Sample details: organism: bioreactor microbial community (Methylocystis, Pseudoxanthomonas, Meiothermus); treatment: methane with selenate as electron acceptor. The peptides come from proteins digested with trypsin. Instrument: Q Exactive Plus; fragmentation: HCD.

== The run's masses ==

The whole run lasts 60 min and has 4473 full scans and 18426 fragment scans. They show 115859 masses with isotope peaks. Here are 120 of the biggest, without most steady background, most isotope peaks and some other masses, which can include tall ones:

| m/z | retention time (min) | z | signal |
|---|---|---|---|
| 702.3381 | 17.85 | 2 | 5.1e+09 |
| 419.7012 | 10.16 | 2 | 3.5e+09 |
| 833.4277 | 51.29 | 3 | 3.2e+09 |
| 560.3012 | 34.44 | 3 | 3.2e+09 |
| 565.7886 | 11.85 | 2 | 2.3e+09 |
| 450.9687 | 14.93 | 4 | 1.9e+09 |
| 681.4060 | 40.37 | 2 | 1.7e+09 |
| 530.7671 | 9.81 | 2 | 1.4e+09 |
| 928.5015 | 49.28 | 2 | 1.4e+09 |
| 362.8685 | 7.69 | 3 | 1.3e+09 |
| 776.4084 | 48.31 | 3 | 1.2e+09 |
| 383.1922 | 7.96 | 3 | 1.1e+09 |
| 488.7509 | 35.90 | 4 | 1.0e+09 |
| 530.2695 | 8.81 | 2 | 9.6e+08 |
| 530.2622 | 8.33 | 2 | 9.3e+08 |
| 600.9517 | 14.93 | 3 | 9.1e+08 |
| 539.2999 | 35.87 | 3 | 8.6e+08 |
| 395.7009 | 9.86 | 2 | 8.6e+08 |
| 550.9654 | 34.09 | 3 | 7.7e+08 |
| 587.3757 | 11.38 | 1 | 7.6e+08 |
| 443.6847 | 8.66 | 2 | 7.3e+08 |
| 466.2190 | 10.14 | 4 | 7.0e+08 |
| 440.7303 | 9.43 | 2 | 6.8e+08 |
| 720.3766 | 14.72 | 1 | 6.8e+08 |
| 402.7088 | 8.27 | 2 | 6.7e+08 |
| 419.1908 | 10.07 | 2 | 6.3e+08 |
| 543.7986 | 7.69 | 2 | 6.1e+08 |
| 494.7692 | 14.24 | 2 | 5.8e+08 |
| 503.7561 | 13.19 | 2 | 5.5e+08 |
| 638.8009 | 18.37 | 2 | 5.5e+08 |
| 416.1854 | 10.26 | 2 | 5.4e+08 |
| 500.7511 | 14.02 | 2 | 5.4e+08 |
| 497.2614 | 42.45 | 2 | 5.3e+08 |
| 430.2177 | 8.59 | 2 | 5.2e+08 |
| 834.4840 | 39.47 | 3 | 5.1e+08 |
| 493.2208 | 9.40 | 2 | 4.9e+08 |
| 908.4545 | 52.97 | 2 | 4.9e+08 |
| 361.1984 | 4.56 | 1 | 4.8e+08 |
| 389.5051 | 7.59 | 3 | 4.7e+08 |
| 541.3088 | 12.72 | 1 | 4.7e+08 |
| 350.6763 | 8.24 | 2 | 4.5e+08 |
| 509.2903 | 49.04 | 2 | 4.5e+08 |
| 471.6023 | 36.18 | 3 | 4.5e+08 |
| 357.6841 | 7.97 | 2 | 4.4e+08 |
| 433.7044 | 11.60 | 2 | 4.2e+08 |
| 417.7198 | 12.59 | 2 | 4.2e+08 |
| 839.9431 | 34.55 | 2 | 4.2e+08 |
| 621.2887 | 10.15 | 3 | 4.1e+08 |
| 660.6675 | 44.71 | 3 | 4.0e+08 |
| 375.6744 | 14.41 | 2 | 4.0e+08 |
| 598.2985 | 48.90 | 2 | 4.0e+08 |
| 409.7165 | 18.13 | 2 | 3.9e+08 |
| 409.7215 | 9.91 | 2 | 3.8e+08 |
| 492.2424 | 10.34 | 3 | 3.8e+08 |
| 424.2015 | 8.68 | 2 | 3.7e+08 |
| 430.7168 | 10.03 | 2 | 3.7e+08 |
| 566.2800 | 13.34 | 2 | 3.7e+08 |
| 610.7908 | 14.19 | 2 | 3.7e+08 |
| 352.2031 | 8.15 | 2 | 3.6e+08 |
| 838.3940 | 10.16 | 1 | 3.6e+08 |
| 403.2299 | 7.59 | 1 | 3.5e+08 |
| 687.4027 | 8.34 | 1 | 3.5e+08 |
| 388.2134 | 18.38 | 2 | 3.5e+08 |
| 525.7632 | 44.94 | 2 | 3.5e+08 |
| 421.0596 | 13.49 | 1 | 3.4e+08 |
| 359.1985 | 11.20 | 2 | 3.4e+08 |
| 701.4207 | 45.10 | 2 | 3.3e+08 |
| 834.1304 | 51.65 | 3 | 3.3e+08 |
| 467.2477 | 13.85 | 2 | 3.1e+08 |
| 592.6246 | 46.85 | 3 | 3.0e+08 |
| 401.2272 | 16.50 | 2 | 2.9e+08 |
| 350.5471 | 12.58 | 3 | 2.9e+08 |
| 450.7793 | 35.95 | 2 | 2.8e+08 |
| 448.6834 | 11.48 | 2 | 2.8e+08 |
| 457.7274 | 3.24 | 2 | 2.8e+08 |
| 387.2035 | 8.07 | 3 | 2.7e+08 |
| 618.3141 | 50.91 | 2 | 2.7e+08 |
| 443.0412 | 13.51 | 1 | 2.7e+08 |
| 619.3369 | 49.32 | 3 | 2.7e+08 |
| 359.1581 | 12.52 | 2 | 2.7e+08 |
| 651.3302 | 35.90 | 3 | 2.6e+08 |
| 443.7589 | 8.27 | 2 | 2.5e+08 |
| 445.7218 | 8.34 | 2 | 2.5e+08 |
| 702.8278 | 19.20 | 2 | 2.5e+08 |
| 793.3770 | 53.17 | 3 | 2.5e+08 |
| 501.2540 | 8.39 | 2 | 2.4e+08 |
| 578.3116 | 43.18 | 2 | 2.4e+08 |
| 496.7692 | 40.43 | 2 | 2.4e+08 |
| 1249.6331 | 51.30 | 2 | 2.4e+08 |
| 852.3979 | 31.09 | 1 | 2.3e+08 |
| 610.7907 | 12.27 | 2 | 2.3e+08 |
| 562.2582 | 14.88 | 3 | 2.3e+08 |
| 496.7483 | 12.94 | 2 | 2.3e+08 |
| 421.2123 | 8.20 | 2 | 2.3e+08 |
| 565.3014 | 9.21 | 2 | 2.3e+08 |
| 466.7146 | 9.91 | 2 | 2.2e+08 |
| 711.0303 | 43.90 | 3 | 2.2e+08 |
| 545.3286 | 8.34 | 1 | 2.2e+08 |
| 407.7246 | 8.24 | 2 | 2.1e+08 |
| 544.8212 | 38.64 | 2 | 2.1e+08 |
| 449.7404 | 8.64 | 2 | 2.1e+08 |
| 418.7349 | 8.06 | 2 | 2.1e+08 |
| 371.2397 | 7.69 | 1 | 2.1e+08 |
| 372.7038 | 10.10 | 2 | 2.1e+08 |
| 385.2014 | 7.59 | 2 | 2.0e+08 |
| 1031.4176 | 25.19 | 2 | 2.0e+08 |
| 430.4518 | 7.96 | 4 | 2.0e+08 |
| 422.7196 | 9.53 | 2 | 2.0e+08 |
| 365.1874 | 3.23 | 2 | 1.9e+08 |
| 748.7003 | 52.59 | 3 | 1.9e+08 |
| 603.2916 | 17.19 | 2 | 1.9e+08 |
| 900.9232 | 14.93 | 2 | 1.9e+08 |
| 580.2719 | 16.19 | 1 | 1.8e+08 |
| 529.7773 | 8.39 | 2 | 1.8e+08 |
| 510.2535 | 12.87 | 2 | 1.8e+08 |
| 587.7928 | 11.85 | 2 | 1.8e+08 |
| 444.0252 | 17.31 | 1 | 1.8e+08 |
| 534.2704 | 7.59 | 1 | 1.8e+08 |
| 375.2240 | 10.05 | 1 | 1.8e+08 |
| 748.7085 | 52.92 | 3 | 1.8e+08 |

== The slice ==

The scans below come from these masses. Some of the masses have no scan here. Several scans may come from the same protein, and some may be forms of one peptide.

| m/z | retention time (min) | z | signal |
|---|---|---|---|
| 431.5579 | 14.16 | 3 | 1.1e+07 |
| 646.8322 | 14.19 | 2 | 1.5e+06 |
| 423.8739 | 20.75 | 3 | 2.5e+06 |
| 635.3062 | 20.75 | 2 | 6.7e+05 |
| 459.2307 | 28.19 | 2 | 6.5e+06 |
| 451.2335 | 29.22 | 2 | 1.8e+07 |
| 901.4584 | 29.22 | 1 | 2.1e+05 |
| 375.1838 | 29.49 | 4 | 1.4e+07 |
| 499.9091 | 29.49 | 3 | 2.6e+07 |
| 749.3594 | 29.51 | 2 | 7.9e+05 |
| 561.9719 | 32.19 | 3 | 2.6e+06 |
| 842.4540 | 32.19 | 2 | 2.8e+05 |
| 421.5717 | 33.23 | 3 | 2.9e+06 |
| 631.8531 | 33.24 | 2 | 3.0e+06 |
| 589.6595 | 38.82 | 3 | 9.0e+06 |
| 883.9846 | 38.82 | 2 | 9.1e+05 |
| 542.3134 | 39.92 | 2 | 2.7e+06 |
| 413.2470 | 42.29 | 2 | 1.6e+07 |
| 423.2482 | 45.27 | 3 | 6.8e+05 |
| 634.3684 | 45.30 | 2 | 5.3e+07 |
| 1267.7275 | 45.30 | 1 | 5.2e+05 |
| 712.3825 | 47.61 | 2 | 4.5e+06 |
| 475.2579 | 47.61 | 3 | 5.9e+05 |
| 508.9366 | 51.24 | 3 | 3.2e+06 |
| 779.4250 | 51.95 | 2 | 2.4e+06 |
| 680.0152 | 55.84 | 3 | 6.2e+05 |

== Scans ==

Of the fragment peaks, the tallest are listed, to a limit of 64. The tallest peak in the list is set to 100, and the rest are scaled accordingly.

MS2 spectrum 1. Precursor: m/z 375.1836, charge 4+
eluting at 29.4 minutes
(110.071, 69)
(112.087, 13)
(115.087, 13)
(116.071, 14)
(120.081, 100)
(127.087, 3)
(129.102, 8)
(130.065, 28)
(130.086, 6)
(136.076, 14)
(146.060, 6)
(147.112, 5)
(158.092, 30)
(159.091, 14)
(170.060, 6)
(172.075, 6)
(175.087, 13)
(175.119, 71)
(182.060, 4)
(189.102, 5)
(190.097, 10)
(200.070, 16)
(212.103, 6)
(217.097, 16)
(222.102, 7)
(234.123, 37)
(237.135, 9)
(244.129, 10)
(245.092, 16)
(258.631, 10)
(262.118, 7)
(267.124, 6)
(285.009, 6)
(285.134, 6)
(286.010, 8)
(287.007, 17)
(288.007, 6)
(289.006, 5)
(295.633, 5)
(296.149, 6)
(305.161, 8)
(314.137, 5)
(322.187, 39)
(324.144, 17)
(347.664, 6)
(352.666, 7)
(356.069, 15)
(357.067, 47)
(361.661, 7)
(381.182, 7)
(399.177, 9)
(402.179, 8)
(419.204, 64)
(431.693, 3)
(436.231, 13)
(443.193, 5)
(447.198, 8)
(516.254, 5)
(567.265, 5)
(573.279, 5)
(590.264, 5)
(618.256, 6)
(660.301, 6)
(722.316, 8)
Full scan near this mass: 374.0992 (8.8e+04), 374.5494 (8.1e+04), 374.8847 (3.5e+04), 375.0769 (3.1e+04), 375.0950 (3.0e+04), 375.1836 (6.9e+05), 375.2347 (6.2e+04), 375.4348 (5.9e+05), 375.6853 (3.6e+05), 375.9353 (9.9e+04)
Proposed sequence: NFHWHVSGPNFR
Estimated probability: 0.99
Labelled peaks: 120.081 (imm F); 175.119 (y1); 110.071 (imm H); 419.204 (y3-NH3); 322.187 (y2); 234.123 (a2); 158.092 (y1-NH3); 324.144 (HW internal); 245.092 (b2-NH3); 159.091 (imm W); 436.231 (y3); 112.087 (imm R-NH3); 258.631 (y4-NH3^2+); 244.129 (VSG internal); 237.135 (HV internal); 399.177 (b3); 305.161 (y8^3+); 722.316 (b5); 262.118 (b2); 361.661 (b5^2+); 285.134 (FH internal); 296.149 (HW-CO internal); 212.103 (PN internal); 516.254 (y4-NH3); 573.279 (y5-NH3)

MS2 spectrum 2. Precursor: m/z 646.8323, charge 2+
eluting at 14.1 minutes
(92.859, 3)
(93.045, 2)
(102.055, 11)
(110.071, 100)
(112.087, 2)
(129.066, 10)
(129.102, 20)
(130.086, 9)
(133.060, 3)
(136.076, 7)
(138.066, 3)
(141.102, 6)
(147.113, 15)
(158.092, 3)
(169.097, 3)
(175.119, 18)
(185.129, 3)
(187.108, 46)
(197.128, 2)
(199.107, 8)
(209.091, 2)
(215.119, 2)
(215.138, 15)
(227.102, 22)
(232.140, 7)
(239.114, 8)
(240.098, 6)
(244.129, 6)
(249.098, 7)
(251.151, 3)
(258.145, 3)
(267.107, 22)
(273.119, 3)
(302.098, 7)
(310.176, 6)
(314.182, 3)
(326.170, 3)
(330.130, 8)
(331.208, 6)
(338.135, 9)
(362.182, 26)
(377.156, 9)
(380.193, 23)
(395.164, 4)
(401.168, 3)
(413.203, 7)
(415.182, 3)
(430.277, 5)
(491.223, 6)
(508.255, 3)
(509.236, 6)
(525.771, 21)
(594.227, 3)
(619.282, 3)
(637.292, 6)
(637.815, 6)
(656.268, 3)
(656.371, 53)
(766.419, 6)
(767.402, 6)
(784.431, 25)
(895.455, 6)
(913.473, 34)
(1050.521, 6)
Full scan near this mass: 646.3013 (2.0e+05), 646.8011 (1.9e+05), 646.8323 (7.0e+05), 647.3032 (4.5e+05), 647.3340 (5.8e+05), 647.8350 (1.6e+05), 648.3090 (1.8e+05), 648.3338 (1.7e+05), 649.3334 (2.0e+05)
Proposed sequence: EIHEQPEVVGR
Estimated probability: 0.99
Labelled peaks: 110.071 (imm H); 656.371 (y6); 913.473 (y8); 362.182 (b3-H2O); 784.431 (y7); 380.193 (b3); 227.102 (PE internal); 267.107 (HE internal); 525.771 (y9^2+); 175.119 (y1); 215.138 (a2); 102.055 (a1); 239.114 (HE-CO internal); 199.107 (PE-CO internal); 249.098 (HE-H2O internal); 232.140 (y2); 491.223 (b4-H2O); 637.292 (b5); 895.455 (y8-H2O); 331.208 (y3); 767.402 (y7-NH3); 509.236 (b4); 766.419 (y7-H2O); 430.277 (y4); 619.282 (b5-H2O); 158.092 (y1-NH3); 251.151 (IH internal); 326.170 (PEV internal); 314.182 (y3-NH3); 209.091 (PE-H2O internal); 112.087 (imm R-NH3)

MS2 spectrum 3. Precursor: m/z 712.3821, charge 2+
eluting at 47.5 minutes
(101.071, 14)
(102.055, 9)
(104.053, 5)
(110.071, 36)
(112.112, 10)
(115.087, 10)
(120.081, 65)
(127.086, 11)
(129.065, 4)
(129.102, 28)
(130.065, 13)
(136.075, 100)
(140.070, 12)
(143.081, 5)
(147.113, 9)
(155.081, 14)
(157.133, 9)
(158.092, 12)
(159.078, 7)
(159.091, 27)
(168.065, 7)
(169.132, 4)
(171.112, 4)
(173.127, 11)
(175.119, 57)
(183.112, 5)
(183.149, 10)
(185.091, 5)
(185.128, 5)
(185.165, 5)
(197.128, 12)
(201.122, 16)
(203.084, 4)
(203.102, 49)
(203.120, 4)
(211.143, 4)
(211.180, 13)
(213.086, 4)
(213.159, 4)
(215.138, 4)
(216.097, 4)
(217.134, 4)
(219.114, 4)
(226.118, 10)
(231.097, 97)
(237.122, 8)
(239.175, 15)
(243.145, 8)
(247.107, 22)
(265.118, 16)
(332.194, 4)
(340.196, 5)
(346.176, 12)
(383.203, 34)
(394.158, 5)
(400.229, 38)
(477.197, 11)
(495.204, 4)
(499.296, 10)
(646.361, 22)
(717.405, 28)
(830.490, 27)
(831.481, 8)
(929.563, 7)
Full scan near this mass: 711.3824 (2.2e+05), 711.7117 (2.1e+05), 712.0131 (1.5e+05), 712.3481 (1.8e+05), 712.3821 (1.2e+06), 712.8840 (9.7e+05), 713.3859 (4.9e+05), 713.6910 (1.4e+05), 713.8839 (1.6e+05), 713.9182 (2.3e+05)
Proposed sequence: TEYTVLAFVPGAR
Estimated probability: 0.99
Labelled peaks: 136.075 (imm Y); 231.097 (b2); 120.081 (imm F); 175.119 (y1); 203.102 (a2); 400.229 (y4); 383.203 (y4-NH3); 717.405 (y7); 830.490 (y8); 646.361 (y6); 247.107 (YT-H2O internal); 265.118 (YT internal); 201.122 (TV internal); 155.081 (PG internal); 101.071 (GA-CO internal); 158.092 (y1-NH3); 197.128 (VP internal); 477.197 (b4-H2O); 127.086 (PG-CO internal); 173.127 (TV-CO internal); 499.296 (y5); 226.118 (PGA internal); 102.055 (imm E); 157.133 (LA-CO internal); 237.122 (YT-CO internal); 929.563 (y9); 394.158 (b3); 183.112 (TV-H2O internal); 185.165 (VL-CO internal); 185.128 (LA internal); 213.086 (b2-H2O); 332.194 (LAF internal); 169.132 (VP-CO internal); 495.204 (b4); 129.065 (GA internal); 219.114 (AF internal); 213.159 (VL internal)

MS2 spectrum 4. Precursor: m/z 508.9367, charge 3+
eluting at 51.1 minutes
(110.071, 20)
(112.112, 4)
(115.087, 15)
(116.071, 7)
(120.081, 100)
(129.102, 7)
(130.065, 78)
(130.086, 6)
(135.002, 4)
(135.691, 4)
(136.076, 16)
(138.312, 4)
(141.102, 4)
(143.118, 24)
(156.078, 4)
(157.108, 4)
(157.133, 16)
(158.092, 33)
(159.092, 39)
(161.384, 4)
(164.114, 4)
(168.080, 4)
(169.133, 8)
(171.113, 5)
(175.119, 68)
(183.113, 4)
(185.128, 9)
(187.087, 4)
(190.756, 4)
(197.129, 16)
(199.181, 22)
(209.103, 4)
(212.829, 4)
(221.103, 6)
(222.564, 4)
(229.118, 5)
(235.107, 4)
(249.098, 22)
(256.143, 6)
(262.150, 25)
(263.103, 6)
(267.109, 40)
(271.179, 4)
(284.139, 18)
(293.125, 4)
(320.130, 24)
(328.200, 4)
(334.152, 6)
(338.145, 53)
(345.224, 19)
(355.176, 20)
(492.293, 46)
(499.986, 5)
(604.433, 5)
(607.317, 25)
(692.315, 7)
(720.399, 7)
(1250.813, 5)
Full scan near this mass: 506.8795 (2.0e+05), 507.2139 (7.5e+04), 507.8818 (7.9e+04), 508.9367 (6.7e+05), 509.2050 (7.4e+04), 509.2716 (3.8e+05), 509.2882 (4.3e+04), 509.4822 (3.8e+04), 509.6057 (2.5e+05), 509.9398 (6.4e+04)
Proposed sequence: EHAPWALLDFGLR
Estimated probability: 0.99
Labelled peaks: 120.081 (imm F); 175.119 (y1); 338.145 (b3); 492.293 (y4); 267.109 (b2); 159.092 (imm W); 158.092 (y1-NH3); 607.317 (y5); 143.118 (GL-CO internal); 249.098 (b2-H2O); 355.176 (APW internal); 110.071 (imm H); 345.224 (y3); 284.139 (PW internal); 157.133 (AL-CO internal); 185.128 (AL internal); 692.315 (b6); 720.399 (y6); 263.103 (DF internal); 256.143 (PW-CO internal); 171.113 (GL internal); 229.118 (LD internal); 328.200 (y3-NH3); 235.107 (DF-CO internal); 157.108 (y1-H2O); 271.179 (y2-NH3); 209.103 (HA internal)

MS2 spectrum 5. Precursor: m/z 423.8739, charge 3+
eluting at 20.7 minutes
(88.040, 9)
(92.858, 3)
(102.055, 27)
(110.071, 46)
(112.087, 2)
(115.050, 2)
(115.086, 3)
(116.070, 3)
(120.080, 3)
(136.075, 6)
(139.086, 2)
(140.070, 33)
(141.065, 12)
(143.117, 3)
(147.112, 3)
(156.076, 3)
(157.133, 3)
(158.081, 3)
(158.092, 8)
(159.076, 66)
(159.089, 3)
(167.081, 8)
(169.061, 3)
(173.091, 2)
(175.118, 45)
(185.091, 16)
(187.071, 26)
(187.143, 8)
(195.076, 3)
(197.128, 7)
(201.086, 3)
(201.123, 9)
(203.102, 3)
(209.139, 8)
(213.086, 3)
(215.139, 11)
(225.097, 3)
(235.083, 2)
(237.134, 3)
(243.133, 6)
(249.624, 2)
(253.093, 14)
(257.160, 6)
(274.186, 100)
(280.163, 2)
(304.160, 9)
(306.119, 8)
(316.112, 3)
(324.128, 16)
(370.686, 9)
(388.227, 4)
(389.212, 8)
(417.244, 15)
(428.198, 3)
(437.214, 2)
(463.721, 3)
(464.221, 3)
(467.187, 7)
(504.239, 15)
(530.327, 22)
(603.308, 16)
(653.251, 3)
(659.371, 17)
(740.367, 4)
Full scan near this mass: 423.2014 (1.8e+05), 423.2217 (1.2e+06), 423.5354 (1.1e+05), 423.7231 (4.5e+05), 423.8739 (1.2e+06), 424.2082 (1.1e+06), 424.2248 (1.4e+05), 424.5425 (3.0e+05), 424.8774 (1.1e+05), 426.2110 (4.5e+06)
Proposed sequence: ETLADHVDDVR
Estimated probability: 0.99
Labelled peaks: 274.186 (y2); 159.076 (AD-CO internal); 110.071 (imm H); 175.118 (y1); 102.055 (a1); 187.071 (AD internal); 324.128 (ADH internal); 603.308 (y5); 504.239 (y4); 253.093 (DH internal); 215.139 (TL internal); 88.040 (imm D); 370.686 (y6^2+); 158.092 (y1-NH3); 187.143 (TL-CO internal); 389.212 (y3); 209.139 (HV-CO internal); 467.187 (DHVD internal); 197.128 (TL-H2O internal); 257.160 (y2-NH3); 740.367 (y6); 203.102 (a2); 225.097 (DH-CO internal); 213.086 (b2-H2O); 464.221 (y8^2+ M+1); 463.721 (y8^2+); 237.134 (HV internal); 428.198 (y7^2+); 112.087 (imm R-NH3); 437.214 (LADH internal)

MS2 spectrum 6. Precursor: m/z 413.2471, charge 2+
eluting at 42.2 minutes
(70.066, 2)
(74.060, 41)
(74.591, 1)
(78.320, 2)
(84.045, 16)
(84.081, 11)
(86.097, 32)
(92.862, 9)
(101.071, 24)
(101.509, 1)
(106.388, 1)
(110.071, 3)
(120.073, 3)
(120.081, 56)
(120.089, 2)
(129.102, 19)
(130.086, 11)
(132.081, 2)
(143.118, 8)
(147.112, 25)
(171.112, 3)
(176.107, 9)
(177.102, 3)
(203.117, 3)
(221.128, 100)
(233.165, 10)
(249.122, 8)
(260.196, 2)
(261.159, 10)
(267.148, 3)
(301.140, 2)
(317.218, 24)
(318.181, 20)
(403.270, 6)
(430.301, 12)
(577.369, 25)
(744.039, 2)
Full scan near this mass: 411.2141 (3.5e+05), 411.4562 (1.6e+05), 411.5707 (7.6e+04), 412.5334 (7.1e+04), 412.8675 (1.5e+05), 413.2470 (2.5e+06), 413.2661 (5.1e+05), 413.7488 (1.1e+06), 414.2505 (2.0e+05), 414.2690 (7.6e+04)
Proposed sequence: TFFGLLK
Estimated probability: 0.50
Labelled peaks: 221.128 (a2); 120.081 (imm F); 74.060 (a1); 86.097 (imm L/I); 147.112 (y1); 577.369 (y5); 318.181 (FGL internal); 129.102 (y1-H2O); 430.301 (y4); 84.081 (imm K-NH3); 130.086 (y1-NH3); 143.118 (GL-CO internal); 249.122 (b2); 171.112 (GL internal); 260.196 (y2)

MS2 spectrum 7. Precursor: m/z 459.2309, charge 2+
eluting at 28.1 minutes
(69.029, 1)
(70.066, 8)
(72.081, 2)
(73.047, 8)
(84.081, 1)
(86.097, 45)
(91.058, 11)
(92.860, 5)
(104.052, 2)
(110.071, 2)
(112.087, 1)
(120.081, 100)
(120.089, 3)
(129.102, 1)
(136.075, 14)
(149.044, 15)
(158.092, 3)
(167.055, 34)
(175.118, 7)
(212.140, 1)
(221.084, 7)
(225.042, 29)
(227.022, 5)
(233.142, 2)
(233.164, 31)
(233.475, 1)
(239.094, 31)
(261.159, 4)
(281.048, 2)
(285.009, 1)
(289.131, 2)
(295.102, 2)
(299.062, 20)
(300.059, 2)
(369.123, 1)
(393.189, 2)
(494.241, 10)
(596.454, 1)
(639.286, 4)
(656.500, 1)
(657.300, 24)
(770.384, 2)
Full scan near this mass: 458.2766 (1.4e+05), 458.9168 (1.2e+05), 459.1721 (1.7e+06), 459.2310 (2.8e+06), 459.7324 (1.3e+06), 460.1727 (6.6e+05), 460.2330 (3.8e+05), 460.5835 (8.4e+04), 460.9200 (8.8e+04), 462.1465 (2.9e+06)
Proposed sequence: FLYTAM[+15.9949]R
Estimated probability: 0.99
Labelled peaks: 120.081 (imm F); 86.097 (imm L/I); 233.164 (a2); 657.300 (y5); 136.075 (imm Y); 494.241 (y4); 175.118 (y1); 261.159 (b2); 639.286 (y5-H2O); 158.092 (y1-NH3); 770.384 (y6); 393.189 (y3); 104.052 (imm M); 112.087 (imm R-NH3)

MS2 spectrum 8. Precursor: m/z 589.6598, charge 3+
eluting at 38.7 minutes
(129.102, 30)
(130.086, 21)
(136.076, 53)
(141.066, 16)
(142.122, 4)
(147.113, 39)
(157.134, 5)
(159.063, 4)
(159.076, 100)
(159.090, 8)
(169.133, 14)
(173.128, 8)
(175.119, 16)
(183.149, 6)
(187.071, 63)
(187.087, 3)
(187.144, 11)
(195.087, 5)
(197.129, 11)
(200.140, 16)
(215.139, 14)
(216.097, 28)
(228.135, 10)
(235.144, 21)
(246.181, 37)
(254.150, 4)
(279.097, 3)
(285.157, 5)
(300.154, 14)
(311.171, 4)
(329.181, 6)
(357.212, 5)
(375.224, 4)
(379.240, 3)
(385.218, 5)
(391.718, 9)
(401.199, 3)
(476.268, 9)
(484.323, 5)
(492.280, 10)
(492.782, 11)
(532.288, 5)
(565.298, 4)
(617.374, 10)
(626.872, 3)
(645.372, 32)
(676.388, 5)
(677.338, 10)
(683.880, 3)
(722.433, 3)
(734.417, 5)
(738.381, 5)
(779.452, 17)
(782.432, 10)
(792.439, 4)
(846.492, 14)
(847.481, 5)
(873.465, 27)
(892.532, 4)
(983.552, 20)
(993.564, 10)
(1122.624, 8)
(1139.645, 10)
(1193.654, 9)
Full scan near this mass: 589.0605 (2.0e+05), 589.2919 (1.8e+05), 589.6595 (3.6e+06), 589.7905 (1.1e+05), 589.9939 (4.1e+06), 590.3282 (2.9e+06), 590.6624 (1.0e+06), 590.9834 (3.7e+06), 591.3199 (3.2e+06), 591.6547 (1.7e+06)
Proposed sequence: DALTNIGVHGLTVTEVK
Estimated probability: 0.99
Labelled peaks: 159.076 (a2); 187.071 (b2); 147.113 (y1); 246.181 (y2); 129.102 (y1-H2O); 216.097 (TN internal); 130.086 (y1-NH3); 983.552 (y9); 200.140 (NI-CO internal); 215.139 (LT internal); 300.154 (b3); 846.492 (y8); 492.782 (y9^2+ M+1); 197.129 (LT-H2O internal); 187.144 (LT-CO internal); 782.432 (y15-NH3^2+); 492.280 (y9^2+); 1139.645 (y11); 228.135 (NI internal); 476.268 (y4); 1122.624 (y11-NH3); 329.181 (LTN internal); 676.388 (y6); 195.087 (HG internal); 285.157 (NIG internal); 734.417 (y14^2+); 357.212 (y3-H2O); 311.171 (LTN-H2O internal); 375.224 (y3); 626.872 (y12^2+); 401.199 (b4); 683.880 (y13^2+)

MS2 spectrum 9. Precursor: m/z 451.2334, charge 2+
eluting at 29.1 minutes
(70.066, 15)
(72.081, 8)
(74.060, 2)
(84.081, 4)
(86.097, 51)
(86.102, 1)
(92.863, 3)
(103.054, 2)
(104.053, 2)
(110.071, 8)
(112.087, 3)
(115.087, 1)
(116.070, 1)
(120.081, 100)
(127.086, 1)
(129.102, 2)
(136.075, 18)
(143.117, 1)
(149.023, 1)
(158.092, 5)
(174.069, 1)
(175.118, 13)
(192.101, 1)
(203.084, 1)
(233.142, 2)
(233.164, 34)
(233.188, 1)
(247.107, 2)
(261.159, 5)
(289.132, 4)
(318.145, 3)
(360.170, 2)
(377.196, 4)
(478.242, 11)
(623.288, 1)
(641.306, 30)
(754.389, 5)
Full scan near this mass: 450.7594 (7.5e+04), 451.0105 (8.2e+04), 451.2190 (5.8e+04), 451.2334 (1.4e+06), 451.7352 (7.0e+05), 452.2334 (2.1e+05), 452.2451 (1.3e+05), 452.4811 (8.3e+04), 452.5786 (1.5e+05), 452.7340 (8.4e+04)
Relative to scan 7, the neutral mass is about 16.00 Da lighter. Recurring here: scan 7's b2 and y1. Moved by the same mass: scan 7's y3 to 377.196, y4 to 478.242, y5 to 641.306, y6 to 754.389.
Proposed sequence: FLYTAMR
Estimated probability: 0.95
Labelled peaks: 120.081 (imm F); 86.097 (imm L/I); 233.164 (a2); 641.306 (y5); 136.075 (imm Y); 175.118 (y1); 478.242 (y4); 261.159 (b2); 158.092 (y1-NH3); 754.389 (y6); 377.196 (y3); 289.132 (y2-NH3); 112.087 (imm R-NH3); 104.053 (imm M); 360.170 (y3-NH3); 74.060 (imm T); 623.288 (y5-H2O); 203.084 (AM internal)

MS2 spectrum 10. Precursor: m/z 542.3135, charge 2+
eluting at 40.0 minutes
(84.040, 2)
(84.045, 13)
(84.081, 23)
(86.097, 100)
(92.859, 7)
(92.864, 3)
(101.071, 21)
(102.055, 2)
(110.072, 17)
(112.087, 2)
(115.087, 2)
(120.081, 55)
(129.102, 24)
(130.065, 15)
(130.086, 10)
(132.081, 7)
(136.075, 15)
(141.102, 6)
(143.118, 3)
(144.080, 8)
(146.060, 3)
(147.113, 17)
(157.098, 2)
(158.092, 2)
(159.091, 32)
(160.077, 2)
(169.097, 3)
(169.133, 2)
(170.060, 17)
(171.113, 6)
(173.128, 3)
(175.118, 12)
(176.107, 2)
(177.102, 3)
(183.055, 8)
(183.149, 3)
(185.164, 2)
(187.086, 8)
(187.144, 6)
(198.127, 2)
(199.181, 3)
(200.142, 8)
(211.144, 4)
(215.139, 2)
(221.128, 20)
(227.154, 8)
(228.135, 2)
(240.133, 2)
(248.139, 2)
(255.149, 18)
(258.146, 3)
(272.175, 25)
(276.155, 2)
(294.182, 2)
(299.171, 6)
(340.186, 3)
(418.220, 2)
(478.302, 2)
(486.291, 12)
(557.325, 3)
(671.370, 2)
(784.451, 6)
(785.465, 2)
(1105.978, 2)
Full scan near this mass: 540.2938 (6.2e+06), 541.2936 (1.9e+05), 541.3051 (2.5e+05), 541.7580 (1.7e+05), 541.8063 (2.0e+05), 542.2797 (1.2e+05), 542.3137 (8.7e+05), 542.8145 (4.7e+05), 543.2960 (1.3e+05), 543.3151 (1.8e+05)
Proposed sequence: WILNAPLEK
Estimated probability: 0.95
Labelled peaks: 86.097 (imm L/I); 159.091 (imm W); 272.175 (a2); 129.102 (y1-H2O); 84.081 (imm K-NH3); 147.113 (y1); 84.045 (imm E-H2O); 486.291 (y4); 130.086 (y1-NH3); 784.451 (y7); 299.171 (LNA internal); 340.186 (PLE internal); 557.325 (y5); 258.146 (y2-H2O); 276.155 (y2); 102.055 (imm E); 671.370 (y6)

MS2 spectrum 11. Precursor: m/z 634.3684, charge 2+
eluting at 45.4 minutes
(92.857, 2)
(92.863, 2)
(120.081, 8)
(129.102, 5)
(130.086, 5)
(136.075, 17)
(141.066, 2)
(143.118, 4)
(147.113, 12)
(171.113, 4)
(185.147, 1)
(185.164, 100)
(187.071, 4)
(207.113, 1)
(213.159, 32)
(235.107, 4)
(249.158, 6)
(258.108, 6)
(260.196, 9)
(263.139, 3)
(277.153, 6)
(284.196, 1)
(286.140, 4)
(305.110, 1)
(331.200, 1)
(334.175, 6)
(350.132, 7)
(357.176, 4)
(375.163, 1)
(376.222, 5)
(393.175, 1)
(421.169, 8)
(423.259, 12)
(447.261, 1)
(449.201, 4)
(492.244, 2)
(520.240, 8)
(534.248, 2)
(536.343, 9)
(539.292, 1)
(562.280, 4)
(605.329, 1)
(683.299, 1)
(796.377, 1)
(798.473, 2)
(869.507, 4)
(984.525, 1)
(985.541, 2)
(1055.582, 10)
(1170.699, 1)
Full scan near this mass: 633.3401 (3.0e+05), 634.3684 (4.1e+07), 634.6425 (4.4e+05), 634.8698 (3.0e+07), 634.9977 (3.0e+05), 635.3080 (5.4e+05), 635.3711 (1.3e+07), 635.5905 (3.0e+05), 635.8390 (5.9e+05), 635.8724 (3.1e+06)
Proposed sequence: LVADAYVLYLK
Estimated probability: 0.99
Labelled peaks: 185.164 (a2); 213.159 (b2); 136.075 (imm Y); 423.259 (y3); 147.113 (y1); 1055.582 (y9); 536.343 (y4); 260.196 (y2); 421.169 (ADAY internal); 350.132 (DAY internal); 258.108 (ADA internal); 277.153 (LY internal); 249.158 (LY-CO internal); 334.175 (AYV internal); 129.102 (y1-H2O); 130.086 (y1-NH3); 376.222 (YVL internal); 235.107 (AY internal); 449.201 (DAYV internal); 869.507 (y7); 171.113 (VA internal); 187.071 (AD internal); 143.118 (VA-CO internal); 286.140 (VAD internal); 357.176 (VADA internal); 263.139 (YV internal); 798.473 (y6); 284.196 (b3); 207.113 (AY-CO internal); 447.261 (AYVL internal)

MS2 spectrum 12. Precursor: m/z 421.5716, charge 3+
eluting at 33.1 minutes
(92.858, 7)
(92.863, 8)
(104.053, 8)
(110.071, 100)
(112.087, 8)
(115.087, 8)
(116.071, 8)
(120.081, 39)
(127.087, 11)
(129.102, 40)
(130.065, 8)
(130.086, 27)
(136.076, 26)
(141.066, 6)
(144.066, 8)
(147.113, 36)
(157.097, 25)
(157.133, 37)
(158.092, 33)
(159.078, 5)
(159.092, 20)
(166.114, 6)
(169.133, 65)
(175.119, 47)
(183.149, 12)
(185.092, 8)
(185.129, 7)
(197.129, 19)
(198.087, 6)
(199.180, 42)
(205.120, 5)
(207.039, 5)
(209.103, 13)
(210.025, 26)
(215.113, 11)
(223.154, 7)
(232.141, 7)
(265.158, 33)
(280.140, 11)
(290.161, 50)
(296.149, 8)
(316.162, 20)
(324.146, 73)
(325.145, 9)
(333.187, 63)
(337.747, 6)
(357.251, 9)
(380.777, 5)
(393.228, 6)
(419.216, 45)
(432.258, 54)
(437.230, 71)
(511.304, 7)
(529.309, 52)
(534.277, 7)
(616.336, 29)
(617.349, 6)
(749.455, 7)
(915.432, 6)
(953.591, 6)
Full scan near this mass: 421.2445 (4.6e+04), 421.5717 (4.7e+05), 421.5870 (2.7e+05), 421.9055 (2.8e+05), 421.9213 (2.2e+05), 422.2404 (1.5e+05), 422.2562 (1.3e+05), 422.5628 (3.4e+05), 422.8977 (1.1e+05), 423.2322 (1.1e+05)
Proposed sequence: HWLPLSPVTGR
Estimated probability: 0.99
Labelled peaks: 110.071 (imm H); 324.146 (b2); 437.230 (b3); 169.133 (PV-CO internal); 333.187 (y3); 432.258 (y4); 529.309 (y5); 175.119 (y1); 419.216 (b3-H2O); 158.092 (y1-NH3); 265.158 (y5^2+); 616.336 (y6); 157.097 (SP-CO internal); 316.162 (y3-NH3); 159.092 (imm W); 197.129 (PV internal); 215.113 (y2-NH3); 296.149 (a2); 112.087 (imm R-NH3); 185.092 (SP internal); 534.277 (b4); 232.141 (y2); 511.304 (y5-H2O)

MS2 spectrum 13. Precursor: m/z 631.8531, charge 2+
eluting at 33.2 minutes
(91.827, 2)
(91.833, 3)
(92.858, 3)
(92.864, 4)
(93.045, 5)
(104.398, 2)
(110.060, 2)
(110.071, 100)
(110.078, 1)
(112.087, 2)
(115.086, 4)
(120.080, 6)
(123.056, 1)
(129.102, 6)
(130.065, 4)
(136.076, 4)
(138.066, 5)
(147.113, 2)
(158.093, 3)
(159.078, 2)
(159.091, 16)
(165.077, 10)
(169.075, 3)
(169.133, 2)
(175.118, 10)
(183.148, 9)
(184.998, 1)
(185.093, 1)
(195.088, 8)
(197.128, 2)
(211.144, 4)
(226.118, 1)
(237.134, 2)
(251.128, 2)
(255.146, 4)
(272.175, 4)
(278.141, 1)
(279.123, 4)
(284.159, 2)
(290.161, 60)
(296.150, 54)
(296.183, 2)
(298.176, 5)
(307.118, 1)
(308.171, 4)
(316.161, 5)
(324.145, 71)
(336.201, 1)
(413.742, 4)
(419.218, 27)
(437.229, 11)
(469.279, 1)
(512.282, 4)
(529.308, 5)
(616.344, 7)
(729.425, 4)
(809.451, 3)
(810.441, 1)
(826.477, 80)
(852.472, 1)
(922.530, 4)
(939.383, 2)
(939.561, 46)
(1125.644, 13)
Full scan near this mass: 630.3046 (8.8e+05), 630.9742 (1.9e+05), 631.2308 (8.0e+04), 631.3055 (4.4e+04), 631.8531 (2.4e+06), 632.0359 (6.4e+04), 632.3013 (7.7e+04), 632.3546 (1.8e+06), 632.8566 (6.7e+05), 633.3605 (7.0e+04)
The same neutral mass as scan 12, in a different charge state and at about the same time. Recurring here: scan 12's b2, b3, y1, y5 and y6.
Proposed sequence: HWLPLSPVTGR
Estimated probability: 0.99
Labelled peaks: 110.071 (imm H); 826.477 (y8); 324.145 (b2); 296.150 (a2); 939.561 (y9); 419.218 (b3-H2O); 159.091 (imm W); 1125.644 (y10); 437.229 (b3); 175.118 (y1); 183.148 (LP-CO internal); 616.344 (y6); 298.176 (PLS internal); 316.161 (y3-NH3); 529.308 (y5); 211.144 (LP internal); 512.282 (y5-NH3); 413.742 (y8^2+); 922.530 (y9-NH3); 729.425 (y7); 809.451 (y8-NH3); 158.093 (y1-NH3); 197.128 (PV internal); 112.087 (imm R-NH3); 159.078 (TG internal); 284.159 (SPV internal); 169.133 (PV-CO internal); 185.093 (SP internal)

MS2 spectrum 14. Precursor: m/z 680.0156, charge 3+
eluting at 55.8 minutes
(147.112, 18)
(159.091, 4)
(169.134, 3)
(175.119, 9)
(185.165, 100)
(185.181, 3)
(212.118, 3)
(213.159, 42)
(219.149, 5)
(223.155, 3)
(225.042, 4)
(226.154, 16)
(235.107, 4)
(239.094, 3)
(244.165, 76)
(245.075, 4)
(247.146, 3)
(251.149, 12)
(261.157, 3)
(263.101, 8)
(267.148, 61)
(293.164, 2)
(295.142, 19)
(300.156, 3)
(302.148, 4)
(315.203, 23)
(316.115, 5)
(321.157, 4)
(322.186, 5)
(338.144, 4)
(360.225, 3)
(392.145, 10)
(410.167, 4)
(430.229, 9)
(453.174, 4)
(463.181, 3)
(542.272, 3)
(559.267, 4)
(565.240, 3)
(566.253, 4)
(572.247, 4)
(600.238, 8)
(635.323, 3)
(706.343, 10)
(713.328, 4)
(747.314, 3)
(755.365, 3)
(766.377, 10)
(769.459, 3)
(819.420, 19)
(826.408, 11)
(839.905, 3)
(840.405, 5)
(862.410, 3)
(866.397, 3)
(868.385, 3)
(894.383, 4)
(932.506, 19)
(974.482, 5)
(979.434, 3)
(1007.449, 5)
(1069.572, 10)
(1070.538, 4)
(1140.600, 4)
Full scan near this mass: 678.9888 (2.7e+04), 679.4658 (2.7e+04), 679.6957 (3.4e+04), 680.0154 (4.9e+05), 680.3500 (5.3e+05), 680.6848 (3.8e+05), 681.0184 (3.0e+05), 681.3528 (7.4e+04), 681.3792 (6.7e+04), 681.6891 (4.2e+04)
Proposed sequence: LVFFFDEAHLLFDEAPK
Estimated probability: 0.98
Labelled peaks: 185.165 (a2); 244.165 (y2); 267.148 (FF-CO internal); 213.159 (b2); 315.203 (y3); 932.506 (y8); 819.420 (y7); 295.142 (FF internal); 147.112 (y1); 226.154 (y2-H2O); 251.149 (HL internal); 766.377 (y13^2+); 392.145 (FDE internal); 706.343 (y6); 1069.572 (y9); 263.101 (FD internal); 322.186 (AHL internal); 840.405 (y14^2+ M+1); 316.115 (DEA internal); 219.149 (VF-CO internal); 235.107 (FD-CO internal); 453.174 (DEAH internal); 338.144 (EAH internal); 1140.600 (y10); 559.267 (y5); 410.167 (FFD internal); 245.075 (DE internal); 360.225 (b3); 862.410 (b14^2+); 839.905 (y14^2+); 223.155 (HL-CO internal); 463.181 (FDEA internal); 261.157 (LF internal); 247.146 (VF internal); 635.323 (y11^2+)

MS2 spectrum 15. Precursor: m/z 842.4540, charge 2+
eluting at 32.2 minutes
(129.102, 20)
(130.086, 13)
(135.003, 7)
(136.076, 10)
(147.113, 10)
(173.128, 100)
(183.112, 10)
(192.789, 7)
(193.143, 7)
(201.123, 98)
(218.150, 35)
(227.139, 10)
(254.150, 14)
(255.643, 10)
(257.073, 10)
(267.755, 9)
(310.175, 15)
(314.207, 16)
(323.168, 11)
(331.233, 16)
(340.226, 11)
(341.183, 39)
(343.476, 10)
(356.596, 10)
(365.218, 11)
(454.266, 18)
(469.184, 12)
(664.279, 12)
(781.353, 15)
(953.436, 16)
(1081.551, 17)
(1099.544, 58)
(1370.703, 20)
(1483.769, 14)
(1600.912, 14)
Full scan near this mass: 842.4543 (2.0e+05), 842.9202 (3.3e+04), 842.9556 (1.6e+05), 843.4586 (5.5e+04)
Proposed sequence: SLLSALGSGHTNSQLAK
Estimated probability: 0.90
Labelled peaks: 173.128 (a2); 201.123 (b2); 1099.544 (y11); 218.150 (y2); 129.102 (y1-H2O); 1370.703 (y14); 454.266 (b5-H2O); 314.207 (b3); 331.233 (y3); 130.086 (y1-NH3); 147.113 (y1); 183.112 (b2-H2O)

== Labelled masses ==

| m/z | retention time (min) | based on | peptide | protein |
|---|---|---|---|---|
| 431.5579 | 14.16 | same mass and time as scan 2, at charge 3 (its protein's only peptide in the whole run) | EIHEQPEVVGR | Glutamine--fructose-6-phosphate aminotransferase [isomerizing] (A0A9W6LRD2) (rests on one peptide) |
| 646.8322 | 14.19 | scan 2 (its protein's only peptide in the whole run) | EIHEQPEVVGR | Glutamine--fructose-6-phosphate aminotransferase [isomerizing] (A0A9W6LRD2) (rests on one peptide) |
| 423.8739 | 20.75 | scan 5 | ETLADHVDDVR | a variant or close relative of htpG |
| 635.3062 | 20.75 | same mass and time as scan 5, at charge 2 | ETLADHVDDVR | a variant or close relative of htpG |
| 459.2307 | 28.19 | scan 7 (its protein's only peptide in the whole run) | FLYTAM[+15.9949]R | ppa (rests on one peptide) |
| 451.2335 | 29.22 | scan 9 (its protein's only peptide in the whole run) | FLYTAMR | ppa (rests on one peptide) |
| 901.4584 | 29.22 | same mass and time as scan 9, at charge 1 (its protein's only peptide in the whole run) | FLYTAMR | ppa (rests on one peptide) |
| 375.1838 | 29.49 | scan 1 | NFHWHVSGPNFR | Ferritin/DPS domain-containing protein (A0A9W6GR98) |
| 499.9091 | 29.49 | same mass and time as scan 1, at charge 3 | NFHWHVSGPNFR | Ferritin/DPS domain-containing protein (A0A9W6GR98) |
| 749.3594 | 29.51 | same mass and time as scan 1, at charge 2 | NFHWHVSGPNFR | Ferritin/DPS domain-containing protein (A0A9W6GR98) |
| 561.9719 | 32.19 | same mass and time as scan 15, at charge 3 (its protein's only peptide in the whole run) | SLLSALGSGHTNSQLAK | DNA-binding response regulator (A0A9W6GTB2) (rests on one peptide) |
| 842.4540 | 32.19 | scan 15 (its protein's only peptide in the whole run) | SLLSALGSGHTNSQLAK | DNA-binding response regulator (A0A9W6GTB2) (rests on one peptide) |
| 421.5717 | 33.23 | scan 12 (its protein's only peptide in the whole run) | HWLPLSPVTGR | Heme biosynthesis protein HemY (A0A9W6GQU8) (rests on one peptide) |
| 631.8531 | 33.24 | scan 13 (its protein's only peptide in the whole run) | HWLPLSPVTGR | Heme biosynthesis protein HemY (A0A9W6GQU8) (rests on one peptide) |
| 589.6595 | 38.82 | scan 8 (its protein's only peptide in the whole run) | DALTNIGVHGLTVTEVK | Nitrogen regulatory protein P-II (A0A9W6LRZ1) (rests on one peptide) |
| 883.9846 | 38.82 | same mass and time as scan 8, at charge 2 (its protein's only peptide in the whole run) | DALTNIGVHGLTVTEVK | Nitrogen regulatory protein P-II (A0A9W6LRZ1) (rests on one peptide) |
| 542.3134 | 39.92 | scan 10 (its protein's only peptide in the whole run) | WILNAPLEK | VOC family protein (A0ABX6EFQ2) (rests on one peptide) |
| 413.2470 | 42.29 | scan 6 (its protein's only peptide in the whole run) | TFFGLLK (uncertain) | DUF5343 domain-containing protein (A0A4Q8LYJ7), if the peptide is right (rests on one peptide) |
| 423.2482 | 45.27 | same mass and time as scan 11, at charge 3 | LVADAYVLYLK | Ferritin/DPS domain-containing protein (A0A9W6GR98) |
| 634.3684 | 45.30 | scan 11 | LVADAYVLYLK | Ferritin/DPS domain-containing protein (A0A9W6GR98) |
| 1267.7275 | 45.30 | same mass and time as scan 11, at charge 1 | LVADAYVLYLK | Ferritin/DPS domain-containing protein (A0A9W6GR98) |
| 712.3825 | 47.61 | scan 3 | TEYTVLAFVPGAR | htpG |
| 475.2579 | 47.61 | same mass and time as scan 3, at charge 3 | TEYTVLAFVPGAR | htpG |
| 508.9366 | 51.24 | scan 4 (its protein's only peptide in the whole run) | EHAPWALLDFGLR | leuD (rests on one peptide) |
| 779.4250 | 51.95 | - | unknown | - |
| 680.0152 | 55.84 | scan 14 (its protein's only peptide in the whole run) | LVFFFDEAHLLFDEAPK | ATP-binding protein (A0A511QY75) (rests on one peptide) |

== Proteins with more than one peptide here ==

- Scans 1 and 11: 2 peptides of Ferritin/DPS domain-containing protein (LMG27198_04020, A0A9W6GR98, Methylocystis echinoides). These scans cover residues 36-46 and 49-60 of its 177 residues.
- Scans 3 and 5: 2 peptides of Chaperone protein HtpG (htpG, A0A9W6LR24, Methylocystis echinoides) or of its close relatives.